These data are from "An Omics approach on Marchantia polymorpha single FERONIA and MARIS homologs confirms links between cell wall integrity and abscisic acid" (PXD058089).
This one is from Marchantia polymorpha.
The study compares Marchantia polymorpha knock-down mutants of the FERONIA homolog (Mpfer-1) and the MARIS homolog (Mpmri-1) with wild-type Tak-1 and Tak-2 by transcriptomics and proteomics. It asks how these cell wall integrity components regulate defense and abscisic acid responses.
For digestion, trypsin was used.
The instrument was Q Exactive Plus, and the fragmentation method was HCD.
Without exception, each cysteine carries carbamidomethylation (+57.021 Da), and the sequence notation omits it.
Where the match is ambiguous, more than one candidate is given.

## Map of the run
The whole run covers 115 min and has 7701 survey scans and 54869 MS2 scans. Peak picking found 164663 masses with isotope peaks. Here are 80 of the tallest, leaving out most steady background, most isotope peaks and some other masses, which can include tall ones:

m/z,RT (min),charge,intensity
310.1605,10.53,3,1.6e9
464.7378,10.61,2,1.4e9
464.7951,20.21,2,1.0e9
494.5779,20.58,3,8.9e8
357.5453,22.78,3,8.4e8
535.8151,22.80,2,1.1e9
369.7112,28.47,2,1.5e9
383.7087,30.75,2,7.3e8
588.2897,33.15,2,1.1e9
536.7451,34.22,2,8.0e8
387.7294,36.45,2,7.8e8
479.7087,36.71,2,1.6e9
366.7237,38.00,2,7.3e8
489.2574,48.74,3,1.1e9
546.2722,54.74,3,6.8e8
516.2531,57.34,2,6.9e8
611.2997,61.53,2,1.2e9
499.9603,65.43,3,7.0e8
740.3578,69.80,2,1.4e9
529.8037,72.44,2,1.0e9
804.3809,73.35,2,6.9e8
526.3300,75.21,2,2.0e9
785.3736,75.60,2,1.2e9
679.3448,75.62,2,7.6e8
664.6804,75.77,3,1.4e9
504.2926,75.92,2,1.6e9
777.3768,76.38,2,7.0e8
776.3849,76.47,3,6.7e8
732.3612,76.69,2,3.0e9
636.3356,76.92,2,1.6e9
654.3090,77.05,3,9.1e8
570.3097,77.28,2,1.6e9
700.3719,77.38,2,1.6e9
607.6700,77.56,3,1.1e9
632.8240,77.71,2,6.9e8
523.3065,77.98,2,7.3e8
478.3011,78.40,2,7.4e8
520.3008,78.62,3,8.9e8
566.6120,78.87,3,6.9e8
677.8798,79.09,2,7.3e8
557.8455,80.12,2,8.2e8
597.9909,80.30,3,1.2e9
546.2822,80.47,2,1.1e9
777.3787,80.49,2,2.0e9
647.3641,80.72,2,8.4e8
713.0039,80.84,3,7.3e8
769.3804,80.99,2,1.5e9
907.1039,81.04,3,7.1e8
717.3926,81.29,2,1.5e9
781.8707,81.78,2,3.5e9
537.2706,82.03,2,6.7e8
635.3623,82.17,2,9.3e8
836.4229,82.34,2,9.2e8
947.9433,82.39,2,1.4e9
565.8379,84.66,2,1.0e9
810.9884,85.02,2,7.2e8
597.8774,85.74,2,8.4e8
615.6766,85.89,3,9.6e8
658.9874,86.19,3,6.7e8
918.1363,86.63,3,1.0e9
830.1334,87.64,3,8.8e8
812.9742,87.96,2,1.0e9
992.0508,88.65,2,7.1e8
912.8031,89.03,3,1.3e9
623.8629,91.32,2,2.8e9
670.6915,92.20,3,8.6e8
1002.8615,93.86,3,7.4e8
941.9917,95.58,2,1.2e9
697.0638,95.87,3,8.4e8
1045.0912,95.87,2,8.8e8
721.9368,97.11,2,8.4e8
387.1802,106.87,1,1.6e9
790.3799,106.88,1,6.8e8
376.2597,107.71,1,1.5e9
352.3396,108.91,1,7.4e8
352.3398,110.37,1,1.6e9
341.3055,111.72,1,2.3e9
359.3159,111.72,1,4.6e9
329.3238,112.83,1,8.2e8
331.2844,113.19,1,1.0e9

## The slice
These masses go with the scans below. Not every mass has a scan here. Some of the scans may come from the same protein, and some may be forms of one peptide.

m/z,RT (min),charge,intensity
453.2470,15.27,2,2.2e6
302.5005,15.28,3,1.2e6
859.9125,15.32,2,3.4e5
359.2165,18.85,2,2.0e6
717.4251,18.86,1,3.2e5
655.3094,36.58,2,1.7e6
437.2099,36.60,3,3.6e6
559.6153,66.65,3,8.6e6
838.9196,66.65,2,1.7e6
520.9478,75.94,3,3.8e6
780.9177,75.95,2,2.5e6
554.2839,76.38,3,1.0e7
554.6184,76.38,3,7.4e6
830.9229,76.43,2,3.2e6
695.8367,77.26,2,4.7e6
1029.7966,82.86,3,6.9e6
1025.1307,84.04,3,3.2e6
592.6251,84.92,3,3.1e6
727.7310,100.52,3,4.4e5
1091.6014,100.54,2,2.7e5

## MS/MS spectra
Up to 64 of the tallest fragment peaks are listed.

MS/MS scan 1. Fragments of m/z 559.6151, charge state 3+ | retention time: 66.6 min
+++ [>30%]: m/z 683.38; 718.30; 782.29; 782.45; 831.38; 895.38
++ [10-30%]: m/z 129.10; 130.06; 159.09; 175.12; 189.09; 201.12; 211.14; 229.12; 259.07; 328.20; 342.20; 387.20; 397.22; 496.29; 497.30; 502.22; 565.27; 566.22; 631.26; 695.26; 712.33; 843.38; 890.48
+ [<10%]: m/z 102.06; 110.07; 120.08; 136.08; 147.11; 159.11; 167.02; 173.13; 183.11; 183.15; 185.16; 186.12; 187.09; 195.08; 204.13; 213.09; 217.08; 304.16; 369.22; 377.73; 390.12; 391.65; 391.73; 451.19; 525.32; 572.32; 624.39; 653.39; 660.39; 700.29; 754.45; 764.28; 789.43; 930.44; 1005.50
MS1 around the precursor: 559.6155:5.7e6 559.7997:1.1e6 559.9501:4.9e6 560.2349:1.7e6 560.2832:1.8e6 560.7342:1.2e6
Interpretation: TGKPLWVISEDM[Oxidation]ER
Estimated probability: 0.99
From: ATP-dependent Clp protease proteolytic subunit (clpP, P12208)
Assignments:
y1+	175.12
y2+	304.16
y3+	451.19
y4+	566.22
y5+	695.26
y6+	782.29
y6++	391.65
y7+	895.38
b5+	497.30
b6+	683.38
b6++	342.20
b7+	782.45
b7++	391.73
y3-CH4SO+	387.20
y4-CH4SO+	502.22
y5-CH4SO+	631.26
y6-CH4SO+	718.30
y6-H2O+	764.28
y7-CH4SO+	831.38
y8-CH4SO+	930.44
internal IS-CO	173.13
internal IS-H2O	183.11
internal PL-CO	183.15
internal GK	186.12
internal SE-CO	189.09
internal IS	201.12
internal PL	211.14
internal SE	217.08
internal PLW	397.22
internal PLWV	496.29
internal KPLW	525.32
E immonium	102.06
W immonium	159.09

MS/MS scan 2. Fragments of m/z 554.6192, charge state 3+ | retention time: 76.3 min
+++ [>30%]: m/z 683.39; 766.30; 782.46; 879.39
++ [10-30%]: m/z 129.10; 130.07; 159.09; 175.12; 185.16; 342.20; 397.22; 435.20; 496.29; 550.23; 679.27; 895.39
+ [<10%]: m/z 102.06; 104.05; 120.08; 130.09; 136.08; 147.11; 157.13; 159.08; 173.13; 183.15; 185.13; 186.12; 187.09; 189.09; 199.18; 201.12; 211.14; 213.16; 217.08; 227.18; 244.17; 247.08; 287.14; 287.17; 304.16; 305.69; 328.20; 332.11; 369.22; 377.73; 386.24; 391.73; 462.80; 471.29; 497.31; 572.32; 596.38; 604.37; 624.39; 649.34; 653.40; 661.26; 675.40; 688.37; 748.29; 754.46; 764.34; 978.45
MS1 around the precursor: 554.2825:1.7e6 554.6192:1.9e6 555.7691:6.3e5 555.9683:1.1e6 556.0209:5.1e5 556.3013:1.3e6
Interpretation: TGKPLWVISEDMER with an M+1 precursor
Estimated probability: 0.99
From: ATP-dependent Clp protease proteolytic subunit (clpP, P12208)
Assignments:
y1+	175.12
y2+	304.16
y3+	435.20
y4+	550.23
y5+	679.27
y6+	766.30
y7+	879.39
y8+	978.45
b2+	159.08
b3+	287.17
b5+	497.31
b6+	683.39
b6++	342.20
b7+	782.46
b7++	391.73
y2-NH3+	287.14
y5-H2O+	661.26
y6-H2O+	748.29
a7+	754.46
internal IS-CO	173.13
internal PL-CO	183.15
internal VI-CO	185.16
internal GK	186.12
internal SE-CO	189.09
internal IS	201.12
internal PL	211.14
internal VI	213.16
internal SE	217.08
internal DM	247.08
internal SED	332.11
internal PLW	397.22
internal PLWV	496.29
E immonium	102.06
M immonium	104.05
W immonium	159.09

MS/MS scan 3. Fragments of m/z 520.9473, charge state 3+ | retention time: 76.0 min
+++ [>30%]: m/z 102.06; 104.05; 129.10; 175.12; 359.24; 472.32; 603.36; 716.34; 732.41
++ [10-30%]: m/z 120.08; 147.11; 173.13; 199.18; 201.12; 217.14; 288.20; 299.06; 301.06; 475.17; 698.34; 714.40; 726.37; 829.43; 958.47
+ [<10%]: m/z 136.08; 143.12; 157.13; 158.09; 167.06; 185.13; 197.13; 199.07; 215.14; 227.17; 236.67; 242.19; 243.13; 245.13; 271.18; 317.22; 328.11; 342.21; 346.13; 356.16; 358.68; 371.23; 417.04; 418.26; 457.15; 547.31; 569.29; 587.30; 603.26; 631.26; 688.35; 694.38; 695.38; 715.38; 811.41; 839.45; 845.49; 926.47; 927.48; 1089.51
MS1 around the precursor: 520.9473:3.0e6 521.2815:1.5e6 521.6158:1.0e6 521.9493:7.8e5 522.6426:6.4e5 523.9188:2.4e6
Interpretation: IKESEEIEMLALR
Estimated probability: 0.98
From: Protein kinase domain-containing protein (AXG93_1847s1390, A0A176VIR0)
Assignments:
y1+	175.12
y2+	288.20
y3+	359.24
y4+	472.32
y4++	236.67
y5+	603.36
y6+	732.41
y7+	845.49
b2+	242.19
b3+	371.23
b5+	587.30
b6+	716.34
b6++	358.68
b7+	829.43
b8+	958.47
b9+	1089.51
y1-NH3+	158.09
y2-NH3+	271.18
y3-NH3+	342.21
y6-H2O+	714.40
y6-NH3+	715.38
b5-H2O+	569.29
b6-H2O+	698.34
b7-H2O+	811.41
a6+	688.35
internal LA-CO	157.13
internal LA	185.13
internal EI-CO	215.14
internal ML-CO	217.14
internal EI	243.13
internal ML	245.13
internal ESE-H2O	328.11
internal ESE	346.13
internal ESEE	475.17
E immonium	102.06
M immonium	104.05

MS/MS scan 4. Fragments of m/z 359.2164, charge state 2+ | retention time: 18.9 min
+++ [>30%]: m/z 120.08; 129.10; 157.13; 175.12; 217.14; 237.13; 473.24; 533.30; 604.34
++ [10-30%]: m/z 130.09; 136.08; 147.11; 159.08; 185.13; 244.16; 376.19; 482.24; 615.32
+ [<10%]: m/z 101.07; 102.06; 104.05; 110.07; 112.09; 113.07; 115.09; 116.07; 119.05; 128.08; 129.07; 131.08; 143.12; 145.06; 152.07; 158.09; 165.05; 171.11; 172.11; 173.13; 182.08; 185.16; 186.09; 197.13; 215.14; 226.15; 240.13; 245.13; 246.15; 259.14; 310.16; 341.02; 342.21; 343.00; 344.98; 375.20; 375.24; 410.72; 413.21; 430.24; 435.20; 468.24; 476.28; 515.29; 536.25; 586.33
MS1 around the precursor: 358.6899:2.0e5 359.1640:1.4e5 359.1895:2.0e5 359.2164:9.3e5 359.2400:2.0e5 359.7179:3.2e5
Interpretation: IAGSITR
Estimated probability: 0.95
From: Protein kinase domain-containing protein (AXG93_1847s1390, A0A176VIR0)
Assignments:
y1+	175.12
y4+	476.28
y5+	533.30
y6+	604.34
b2+	185.13
y1-NH3+	158.09
y2-NH3+	259.14
y5-H2O+	515.29
y6-H2O+	586.33
a2+	157.13
R-NH3 immonium	112.09

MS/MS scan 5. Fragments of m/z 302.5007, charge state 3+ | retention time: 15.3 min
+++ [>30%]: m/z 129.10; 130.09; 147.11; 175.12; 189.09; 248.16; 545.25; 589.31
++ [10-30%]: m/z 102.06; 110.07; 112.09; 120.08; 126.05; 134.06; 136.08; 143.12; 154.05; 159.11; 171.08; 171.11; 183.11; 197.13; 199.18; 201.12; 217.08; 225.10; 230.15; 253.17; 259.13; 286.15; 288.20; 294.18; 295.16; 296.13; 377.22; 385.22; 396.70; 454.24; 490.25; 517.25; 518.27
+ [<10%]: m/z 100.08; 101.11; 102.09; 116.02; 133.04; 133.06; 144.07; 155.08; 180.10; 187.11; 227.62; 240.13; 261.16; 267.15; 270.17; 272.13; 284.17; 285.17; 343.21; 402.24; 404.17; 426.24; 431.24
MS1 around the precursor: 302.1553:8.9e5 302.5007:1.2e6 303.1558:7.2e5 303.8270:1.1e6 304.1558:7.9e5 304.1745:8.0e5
Interpretation: LRDCITK
Estimated probability: 0.99
From: ATP-dependent Clp protease proteolytic subunit (clpP, P12208)
Assignments:
y1+	147.11
y2+	248.16
y6++	396.70
b3+	385.22
b4+	545.25
y1-H2O+	129.10
y1-NH3+	130.09
y2-H2O+	230.15
b2-NH3+	253.17
a4+	517.25
K immonium	101.11
R-NH3 immonium	112.09
C(cam) immonium	133.04

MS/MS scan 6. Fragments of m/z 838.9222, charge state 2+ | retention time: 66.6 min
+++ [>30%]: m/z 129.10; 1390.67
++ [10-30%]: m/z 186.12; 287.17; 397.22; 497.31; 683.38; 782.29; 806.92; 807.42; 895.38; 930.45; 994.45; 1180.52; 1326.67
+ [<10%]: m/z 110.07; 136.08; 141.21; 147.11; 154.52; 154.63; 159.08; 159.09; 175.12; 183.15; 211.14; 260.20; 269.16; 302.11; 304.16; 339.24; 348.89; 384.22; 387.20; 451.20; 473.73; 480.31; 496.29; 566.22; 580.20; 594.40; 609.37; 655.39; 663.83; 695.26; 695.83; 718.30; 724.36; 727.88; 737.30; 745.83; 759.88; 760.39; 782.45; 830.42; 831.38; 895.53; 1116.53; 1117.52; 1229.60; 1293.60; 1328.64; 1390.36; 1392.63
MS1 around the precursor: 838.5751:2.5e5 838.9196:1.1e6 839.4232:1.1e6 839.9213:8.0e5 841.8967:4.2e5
The same neutral mass as scan 1, at another charge and at about the same time. Recurring here: that scan's b7+, y1+, y2+, y3+, y4+, y5+, y6+ and y7+.
Interpretation: TGKPLWVISEDM[Oxidation]ER
Estimated probability: 0.99
From: ATP-dependent Clp protease proteolytic subunit (clpP, P12208)
Assignments:
y1+	175.12
y2+	304.16
y3+	451.20
y4+	566.22
y5+	695.26
y6+	782.29
y7+	895.38
y8+	994.45
y9+	1180.52
y10+	1293.60
y11+	1390.67
y11++	695.83
y12++	759.88
b2+	159.08
b3+	287.17
b4+	384.22
b5+	497.31
b6+	683.38
b7+	782.45
b8+	895.53
y3-CH4SO+	387.20
y6-CH4SO+	718.30
y7-CH4SO+	831.38
y8-CH4SO+	930.45
y9-CH4SO+	1116.53
y10-CH4SO+	1229.60
y11-CH4SO+	1326.67
y11-CH4SO++	663.83
y12-CH4SO++	727.88
b3-H2O+	269.16
a6+	655.39
p-CH4SO++	806.92
internal PL-CO	183.15
internal GK	186.12
internal PL	211.14
internal KPL	339.24
internal PLW	397.22
internal PLWV	496.29
internal PLWVI	609.37
W immonium	159.09
y12++ isotope	760.39
p-CH4SO++ isotope	807.42

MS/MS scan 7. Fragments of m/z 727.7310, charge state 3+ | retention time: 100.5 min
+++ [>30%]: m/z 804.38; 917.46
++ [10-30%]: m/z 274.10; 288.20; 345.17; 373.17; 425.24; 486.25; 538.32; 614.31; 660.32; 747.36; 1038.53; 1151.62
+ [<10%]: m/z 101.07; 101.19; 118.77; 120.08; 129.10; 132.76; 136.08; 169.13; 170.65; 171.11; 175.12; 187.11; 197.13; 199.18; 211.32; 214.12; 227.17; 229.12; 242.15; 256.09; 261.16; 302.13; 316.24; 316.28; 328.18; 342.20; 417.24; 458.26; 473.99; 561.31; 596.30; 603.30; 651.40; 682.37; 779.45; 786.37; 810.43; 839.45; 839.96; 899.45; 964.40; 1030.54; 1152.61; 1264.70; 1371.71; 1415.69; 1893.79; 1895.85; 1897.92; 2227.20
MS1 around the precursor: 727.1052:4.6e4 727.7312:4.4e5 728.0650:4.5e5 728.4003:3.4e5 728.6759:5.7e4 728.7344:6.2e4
Interpretation: ASDVLQPVLDLLLGSGGEELR
Estimated probability: 0.99
From: Protein kinase domain-containing protein (AXG93_1847s1390, A0A176VIR0)
Assignments:
y1+	175.12
y2+	288.20
y3+	417.24
y5+	603.30
y6+	660.32
y7+	747.36
y8+	804.38
y9+	917.46
y10+	1030.54
b3+	274.10
b4+	373.17
b5+	486.25
b6+	614.31
b8+	810.43
b10+	1038.53
b11+	1151.62
b12+	1264.70
y8-H2O+	786.37
y9-H2O+	899.45
y16-H2O++	839.45
y16-NH3++	839.96
b3-H2O+	256.09
b6-H2O+	596.30
a4+	345.17
a5+	458.26
internal PV-CO	169.13
internal LG	171.11
internal PV	197.13
internal LL-CO	199.18
internal LL	227.17
internal LD	229.12
internal LQ	242.15
internal SDV	302.13
internal DVL	328.18
internal LDL	342.20
internal PVLD	425.24
internal PVLDL	538.32
internal PVLDLL	651.40
Q immonium	101.07

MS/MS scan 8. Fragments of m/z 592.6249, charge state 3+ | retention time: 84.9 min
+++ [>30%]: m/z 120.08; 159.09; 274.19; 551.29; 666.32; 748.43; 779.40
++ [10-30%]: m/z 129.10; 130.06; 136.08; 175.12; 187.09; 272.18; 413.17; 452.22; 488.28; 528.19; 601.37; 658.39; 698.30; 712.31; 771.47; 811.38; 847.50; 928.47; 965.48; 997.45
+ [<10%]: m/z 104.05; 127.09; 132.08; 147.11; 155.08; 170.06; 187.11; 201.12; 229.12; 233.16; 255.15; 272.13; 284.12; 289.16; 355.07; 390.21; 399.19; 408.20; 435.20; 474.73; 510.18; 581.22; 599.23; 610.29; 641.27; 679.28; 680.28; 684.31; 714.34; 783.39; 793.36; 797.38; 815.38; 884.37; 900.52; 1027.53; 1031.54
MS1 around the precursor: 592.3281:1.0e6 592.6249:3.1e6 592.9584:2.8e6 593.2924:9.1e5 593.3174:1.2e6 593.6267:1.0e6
Interpretation: LPGEEDAVWIDVYNR
Estimated probability: 0.99
From: ATP-dependent Clp protease proteolytic subunit (clpP, P12208)
Assignments:
y1+	175.12
y2+	289.16
y3+	452.22
y4+	551.29
y5+	666.32
y6+	779.40
y6++	390.21
y7+	965.48
b6+	641.27
b7+	712.31
b8+	811.38
b9+	997.45
y2-NH3+	272.13
y3-NH3+	435.20
y7-NH3++	474.73
b8-H2O+	793.36
a7+	684.31
a8+	783.39
internal PG-CO	127.09
internal PG	155.08
internal ID-CO	201.12
internal ID	229.12
internal PGE	284.12
internal PGEE	413.17
internal PGEED	528.19
internal PGEEDA	599.23
Y immonium	136.08
W immonium	159.09

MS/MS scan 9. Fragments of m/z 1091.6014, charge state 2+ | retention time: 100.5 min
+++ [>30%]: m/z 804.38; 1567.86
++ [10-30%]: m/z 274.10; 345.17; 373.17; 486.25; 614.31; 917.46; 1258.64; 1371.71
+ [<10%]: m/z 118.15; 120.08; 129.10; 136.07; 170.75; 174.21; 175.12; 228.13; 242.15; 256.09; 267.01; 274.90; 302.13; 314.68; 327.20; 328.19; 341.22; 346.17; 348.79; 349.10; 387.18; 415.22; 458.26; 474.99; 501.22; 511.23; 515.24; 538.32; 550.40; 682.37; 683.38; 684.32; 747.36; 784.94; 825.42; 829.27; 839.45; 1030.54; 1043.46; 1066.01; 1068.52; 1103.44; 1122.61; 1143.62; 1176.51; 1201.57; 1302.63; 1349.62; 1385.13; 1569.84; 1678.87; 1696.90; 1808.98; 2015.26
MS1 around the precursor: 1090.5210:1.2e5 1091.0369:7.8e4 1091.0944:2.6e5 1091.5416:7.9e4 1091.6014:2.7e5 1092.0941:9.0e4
Interpretation: ASDVLQPVLDLLLGSGGEELR with an M+1 precursor
Estimated probability: 0.90
From: Protein kinase domain-containing protein (AXG93_1847s1390, A0A176VIR0)
Assignments:
y1+	175.12
y7+	747.36
y8+	804.38
y9+	917.46
y10+	1030.54
y11+	1143.62
y12+	1258.64
y13+	1371.71
y15+	1567.86
y17+	1808.98
b3+	274.10
b4+	373.17
b5+	486.25
b6+	614.31
y16-NH3+	1678.87
y16-H2O++	839.45
b3-H2O+	256.09
a4+	345.17
a5+	458.26
internal LQ	242.15
internal SDV	302.13
internal DVL	328.19
internal VLQ	341.22
internal SDVL	415.22
internal PVLDL	538.32

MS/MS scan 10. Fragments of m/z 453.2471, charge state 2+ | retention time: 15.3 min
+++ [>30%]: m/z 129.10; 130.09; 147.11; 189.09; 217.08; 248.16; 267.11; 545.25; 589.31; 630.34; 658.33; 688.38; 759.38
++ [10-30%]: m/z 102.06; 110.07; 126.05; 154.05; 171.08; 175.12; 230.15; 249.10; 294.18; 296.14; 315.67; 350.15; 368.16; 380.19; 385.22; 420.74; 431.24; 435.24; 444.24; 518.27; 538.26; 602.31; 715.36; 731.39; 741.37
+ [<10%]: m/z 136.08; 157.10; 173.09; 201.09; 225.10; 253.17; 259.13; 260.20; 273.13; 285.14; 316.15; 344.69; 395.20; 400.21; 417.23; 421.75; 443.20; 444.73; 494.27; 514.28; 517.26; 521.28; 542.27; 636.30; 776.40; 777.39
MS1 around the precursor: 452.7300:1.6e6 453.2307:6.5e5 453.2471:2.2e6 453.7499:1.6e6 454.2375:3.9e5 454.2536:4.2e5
The same neutral mass as scan 5, in a different charge state and at about the same time. The peaks in common include that scan's b3+, b4+, y1+ and y2+.
Interpretation: LRDCITK
Estimated probability: 0.99
From: ATP-dependent Clp protease proteolytic subunit (clpP, P12208)
Assignments:
y1+	147.11
y2+	248.16
y4+	521.28
y5+	636.30
b3+	385.22
b4+	545.25
b4++	273.13
b5+	658.33
b6+	759.38
b6++	380.19
y1-H2O+	129.10
y1-NH3+	130.09
y2-H2O+	230.15
b2-NH3+	253.17
b6-H2O+	741.37
a4+	517.26
a5+	630.34
a6+	731.39
p-H2O++	444.24
p-NH3++	444.73

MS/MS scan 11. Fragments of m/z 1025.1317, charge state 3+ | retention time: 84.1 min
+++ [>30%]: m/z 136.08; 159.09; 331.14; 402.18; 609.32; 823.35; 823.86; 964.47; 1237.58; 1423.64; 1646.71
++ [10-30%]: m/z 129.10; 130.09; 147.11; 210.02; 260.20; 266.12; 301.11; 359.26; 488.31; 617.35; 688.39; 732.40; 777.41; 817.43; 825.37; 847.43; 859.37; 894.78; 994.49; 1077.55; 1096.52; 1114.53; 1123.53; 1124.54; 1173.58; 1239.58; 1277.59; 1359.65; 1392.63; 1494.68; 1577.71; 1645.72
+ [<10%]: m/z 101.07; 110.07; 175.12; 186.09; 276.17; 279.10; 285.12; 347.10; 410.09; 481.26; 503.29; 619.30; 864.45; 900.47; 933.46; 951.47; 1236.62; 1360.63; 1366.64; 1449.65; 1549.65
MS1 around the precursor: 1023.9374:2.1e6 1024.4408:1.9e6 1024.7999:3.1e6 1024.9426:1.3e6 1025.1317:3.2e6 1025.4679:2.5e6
Interpretation: VMIHQPASSYYDGQAGECIM[Oxidation]EAEEVLK with an M+2 precursor
Estimated probability: 0.98
From: ATP-dependent Clp protease proteolytic subunit (clpP, P12208)
Assignments:
y1+	147.11
y2+	260.20
y3+	359.26
y4+	488.31
y5+	617.35
y6+	688.39
y7+	817.43
y8+	964.47
y9+	1077.55
y10+	1237.58
y10++	619.30
y11+	1366.64
y12+	1423.64
y13+	1494.68
b4+	481.26
b5+	609.32
b7+	777.41
b8+	864.45
b9+	951.47
b10+	1114.53
b11+	1277.59
b12+	1392.63
b13+	1449.65
b14+	1577.71
y1-H2O+	129.10
y1-NH3+	130.09
y8-CH4SO+	900.47
y10-CH4SO+	1173.58
y12-CH4SO+	1359.65
b9-H2O+	933.46
b10-H2O+	1096.52
internal GQ	186.09
internal HQ	266.12
internal YD	279.10
internal DGQ	301.11
internal GEC	347.10
Q immonium	101.07
H immonium	110.07
Y immonium	136.08

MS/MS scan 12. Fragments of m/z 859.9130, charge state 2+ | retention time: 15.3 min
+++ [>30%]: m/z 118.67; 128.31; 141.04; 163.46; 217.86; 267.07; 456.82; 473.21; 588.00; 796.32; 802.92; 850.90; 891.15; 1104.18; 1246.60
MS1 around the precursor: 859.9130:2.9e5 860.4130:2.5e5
Interpretation: SRNDAVVSSNGNGGAASR
Estimated probability: 0.50
Other contenders: something unlisted, 0.50
From: Protein kinase domain-containing protein (AXG93_1847s1390, A0A176VIR0), if the peptide is right
Assignments:
y14+	1246.60
b4+	473.21
p-H2O++	850.90

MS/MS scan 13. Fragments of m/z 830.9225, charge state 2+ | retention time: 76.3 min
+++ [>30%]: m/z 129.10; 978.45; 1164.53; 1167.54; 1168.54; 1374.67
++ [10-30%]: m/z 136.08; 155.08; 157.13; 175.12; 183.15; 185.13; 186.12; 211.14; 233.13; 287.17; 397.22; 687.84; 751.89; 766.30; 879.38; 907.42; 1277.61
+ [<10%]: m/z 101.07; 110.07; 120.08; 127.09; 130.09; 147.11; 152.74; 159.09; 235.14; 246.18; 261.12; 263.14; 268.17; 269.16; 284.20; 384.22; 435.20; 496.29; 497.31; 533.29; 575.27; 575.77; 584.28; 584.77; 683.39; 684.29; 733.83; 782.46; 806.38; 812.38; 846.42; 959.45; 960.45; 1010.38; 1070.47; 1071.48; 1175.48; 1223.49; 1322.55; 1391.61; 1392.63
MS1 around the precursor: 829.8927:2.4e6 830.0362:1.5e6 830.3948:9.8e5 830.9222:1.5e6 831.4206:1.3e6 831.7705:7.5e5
Against scan 1, the neutral mass is about 15.99 Da lighter. Shared peaks include that scan's b5+, b6+, b7+ and y1+. Moved by the same mass: that scan's y3+ to 435.20, y6+ to 766.30, y7+ to 879.38.
Interpretation: TGKPLWVISEDMER
Estimated probability: 0.99
From: ATP-dependent Clp protease proteolytic subunit (clpP, P12208)
Assignments:
y1+	175.12
y3+	435.20
y6+	766.30
y7+	879.38
y8+	978.45
y9+	1164.53
y10+	1277.61
y11+	1374.67
y11++	687.84
y12++	751.89
b3+	287.17
b4+	384.22
b5+	497.31
b6+	683.39
b7+	782.46
y8-H2O+	960.45
b3-H2O+	269.16
internal PLW	397.22
internal PLWV	496.29
W immonium	159.09

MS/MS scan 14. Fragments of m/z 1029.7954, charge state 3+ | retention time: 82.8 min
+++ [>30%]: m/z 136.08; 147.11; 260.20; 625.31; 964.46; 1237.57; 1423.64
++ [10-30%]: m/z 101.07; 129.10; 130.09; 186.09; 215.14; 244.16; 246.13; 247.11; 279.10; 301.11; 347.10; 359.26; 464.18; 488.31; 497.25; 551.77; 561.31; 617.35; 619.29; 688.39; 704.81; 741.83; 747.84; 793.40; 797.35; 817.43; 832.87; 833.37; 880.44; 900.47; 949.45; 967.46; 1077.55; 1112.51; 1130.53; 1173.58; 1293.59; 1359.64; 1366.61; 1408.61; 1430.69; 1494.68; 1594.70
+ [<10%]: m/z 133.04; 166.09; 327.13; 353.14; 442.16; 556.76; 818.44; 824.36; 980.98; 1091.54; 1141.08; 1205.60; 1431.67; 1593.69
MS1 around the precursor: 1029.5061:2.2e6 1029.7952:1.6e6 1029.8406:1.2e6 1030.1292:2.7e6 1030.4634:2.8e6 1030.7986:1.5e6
Interpretation: VM[Oxidation]IHQPASSYYDGQAGECIM[Oxidation]EAEEVLK
Estimated probability: 0.99
From: ATP-dependent Clp protease proteolytic subunit (clpP, P12208)
Assignments:
y1+	147.11
y2+	260.20
y3+	359.26
y4+	488.31
y5+	617.35
y6+	688.39
y7+	817.43
y8+	964.46
y9+	1077.55
y10+	1237.57
y10++	619.29
y11+	1366.61
y12+	1423.64
y13+	1494.68
y13++	747.84
b2+	247.11
b4+	497.25
b5+	625.31
b7+	793.40
b8+	880.44
b9+	967.46
b10+	1130.53
b11+	1293.59
b12+	1408.61
b12++	704.81
b14+	1593.69
b14++	797.35
b15++	832.87
y1-H2O+	129.10
y1-NH3+	130.09
y8-CH4SO+	900.47
y10-CH4SO+	1173.58
y12-CH4SO+	1359.64
y13-CH4SO+	1430.69
b5-CH4SO+	561.31
b9-H2O+	949.45
b10-H2O+	1112.51
b10-H2O++	556.76
b15-NH3++	824.36
internal GQ	186.09
internal YD	279.10
internal DGQ	301.11
internal YY	327.13
internal GEC	347.10
internal YYD	442.16
internal YDGQ	464.18
Q immonium	101.07
C(cam) immonium	133.04
Y immonium	136.08
b15++ isotope	833.37
b14+ isotope	1594.70

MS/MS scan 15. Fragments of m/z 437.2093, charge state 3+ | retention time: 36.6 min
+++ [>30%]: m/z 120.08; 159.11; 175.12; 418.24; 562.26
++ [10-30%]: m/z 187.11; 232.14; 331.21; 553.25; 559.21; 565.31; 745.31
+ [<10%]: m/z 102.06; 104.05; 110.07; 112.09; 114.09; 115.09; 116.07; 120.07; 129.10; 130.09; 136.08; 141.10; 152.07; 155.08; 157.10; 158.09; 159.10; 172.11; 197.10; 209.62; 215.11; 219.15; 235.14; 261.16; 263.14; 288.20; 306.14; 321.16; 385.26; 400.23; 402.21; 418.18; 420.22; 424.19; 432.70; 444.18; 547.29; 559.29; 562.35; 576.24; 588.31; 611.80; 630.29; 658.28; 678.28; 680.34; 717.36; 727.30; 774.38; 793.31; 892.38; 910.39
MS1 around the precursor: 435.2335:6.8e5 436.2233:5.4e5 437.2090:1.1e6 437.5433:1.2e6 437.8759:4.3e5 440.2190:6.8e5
Interpretation: SVGRDDDFSVGR
Estimated probability: 0.99
From: Protein kinase domain-containing protein (AXG93_1847s1390, A0A176VIR0)
Assignments:
y1+	175.12
y2+	232.14
y3+	331.21
y4+	418.24
y4++	209.62
y5+	565.31
y6+	680.34
y8+	910.39
y10++	562.26
y11++	611.80
b2+	187.11
b4+	400.23
b6+	630.29
b7+	745.31
b8+	892.38
y1-NH3+	158.09
y2-NH3+	215.11
y10-H2O++	553.25
b7-H2O+	727.30
a2+	159.11
internal VG-CO	129.10
internal VG	157.10
internal GRDD	444.18
R-NH3 immonium	112.09
F immonium	120.08

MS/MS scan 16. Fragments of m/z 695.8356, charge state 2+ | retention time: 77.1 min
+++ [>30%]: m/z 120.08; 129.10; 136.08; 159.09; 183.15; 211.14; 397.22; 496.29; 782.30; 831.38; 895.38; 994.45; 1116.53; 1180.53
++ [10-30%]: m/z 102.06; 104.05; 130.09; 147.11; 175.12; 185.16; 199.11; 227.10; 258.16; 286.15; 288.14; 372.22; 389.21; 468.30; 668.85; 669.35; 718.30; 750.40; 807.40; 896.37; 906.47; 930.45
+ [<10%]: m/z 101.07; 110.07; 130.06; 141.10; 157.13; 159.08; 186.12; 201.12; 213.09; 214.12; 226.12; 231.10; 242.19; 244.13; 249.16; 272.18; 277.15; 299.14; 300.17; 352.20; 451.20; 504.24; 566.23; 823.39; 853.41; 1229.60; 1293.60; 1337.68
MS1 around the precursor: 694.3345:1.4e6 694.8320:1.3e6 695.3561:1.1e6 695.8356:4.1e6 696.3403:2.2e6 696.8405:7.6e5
Against scan 1, this peptide measures about 286.17 Da lighter. Recurring here: scan 1's y1+, y3+, y4+, y6+ and y7+. Shifted by that mass: scan 1's b5+ to 211.14 (b2+ here), b6+ to 397.22 (b3+ here), b7+ to 496.29 (b4+ here).
Interpretation: PLWVISEDM[Oxidation]ER
Estimated probability: 0.99
From: ATP-dependent Clp protease proteolytic subunit (clpP, P12208)
Assignments:
y1+	175.12
y3+	451.20
y4+	566.23
y6+	782.30
y7+	895.38
y8+	994.45
y9+	1180.53
y10+	1293.60
b2+	211.14
b3+	397.22
b4+	496.29
y6-CH4SO+	718.30
y7-CH4SO+	831.38
y8-CH4SO+	930.45
y9-CH4SO+	1116.53
a2+	183.15
a4+	468.30
internal IS	201.12
internal WV-CO	258.16
internal LW-CO	272.18
internal WV	286.15
internal LW	300.17
E immonium	102.06
M immonium	104.05
W immonium	159.09

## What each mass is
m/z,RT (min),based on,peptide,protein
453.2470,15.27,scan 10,LRDCITK,clpP
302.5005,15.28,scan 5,LRDCITK,clpP
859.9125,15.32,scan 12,SRNDAVVSSNGNGGAASR (only a guess),"Protein kinase domain-containing protein (A0A176VIR0), if the peptide is right"
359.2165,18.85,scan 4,IAGSITR,Protein kinase domain-containing protein (A0A176VIR0)
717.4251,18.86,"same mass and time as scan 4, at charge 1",IAGSITR,Protein kinase domain-containing protein (A0A176VIR0)
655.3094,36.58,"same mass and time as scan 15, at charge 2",SVGRDDDFSVGR,Protein kinase domain-containing protein (A0A176VIR0)
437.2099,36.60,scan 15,SVGRDDDFSVGR,Protein kinase domain-containing protein (A0A176VIR0)
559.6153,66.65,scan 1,TGKPLWVISEDM[Oxidation]ER,clpP
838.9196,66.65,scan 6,TGKPLWVISEDM[Oxidation]ER,clpP
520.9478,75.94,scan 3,IKESEEIEMLALR,Protein kinase domain-containing protein (A0A176VIR0)
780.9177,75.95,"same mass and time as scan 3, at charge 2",IKESEEIEMLALR,Protein kinase domain-containing protein (A0A176VIR0)
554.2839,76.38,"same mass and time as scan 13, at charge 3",TGKPLWVISEDMER,clpP
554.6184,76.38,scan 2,TGKPLWVISEDMER with an M+1 precursor,clpP
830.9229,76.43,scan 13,TGKPLWVISEDMER,clpP
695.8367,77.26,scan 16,PLWVISEDM[Oxidation]ER,clpP
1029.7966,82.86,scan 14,VM[Oxidation]IHQPASSYYDGQAGECIM[Oxidation]EAEEVLK,clpP
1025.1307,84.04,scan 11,VMIHQPASSYYDGQAGECIM[Oxidation]EAEEVLK with an M+2 precursor,clpP
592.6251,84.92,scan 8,LPGEEDAVWIDVYNR,clpP
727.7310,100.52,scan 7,ASDVLQPVLDLLLGSGGEELR,Protein kinase domain-containing protein (A0A176VIR0)
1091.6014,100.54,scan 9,ASDVLQPVLDLLLGSGGEELR with an M+1 precursor,Protein kinase domain-containing protein (A0A176VIR0)

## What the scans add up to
- Scans 1, 2, 5, 6, 8, 10, 11, 13, 14 and 16: 5 peptides of ATP-dependent Clp protease proteolytic subunit (clpP, P12208). These scans cover residues 12-26, 123-156 and 162-175 of its 203 residues.
- Scans 3, 4, 7, 9 and 15: 4 peptides of Protein kinase domain-containing protein (AXG93_1847s1390, A0A176VIR0). These scans cover residues 80-91, 626-646, 689-701 and 741-747 of its 769 residues. Scan 12 may belong here too.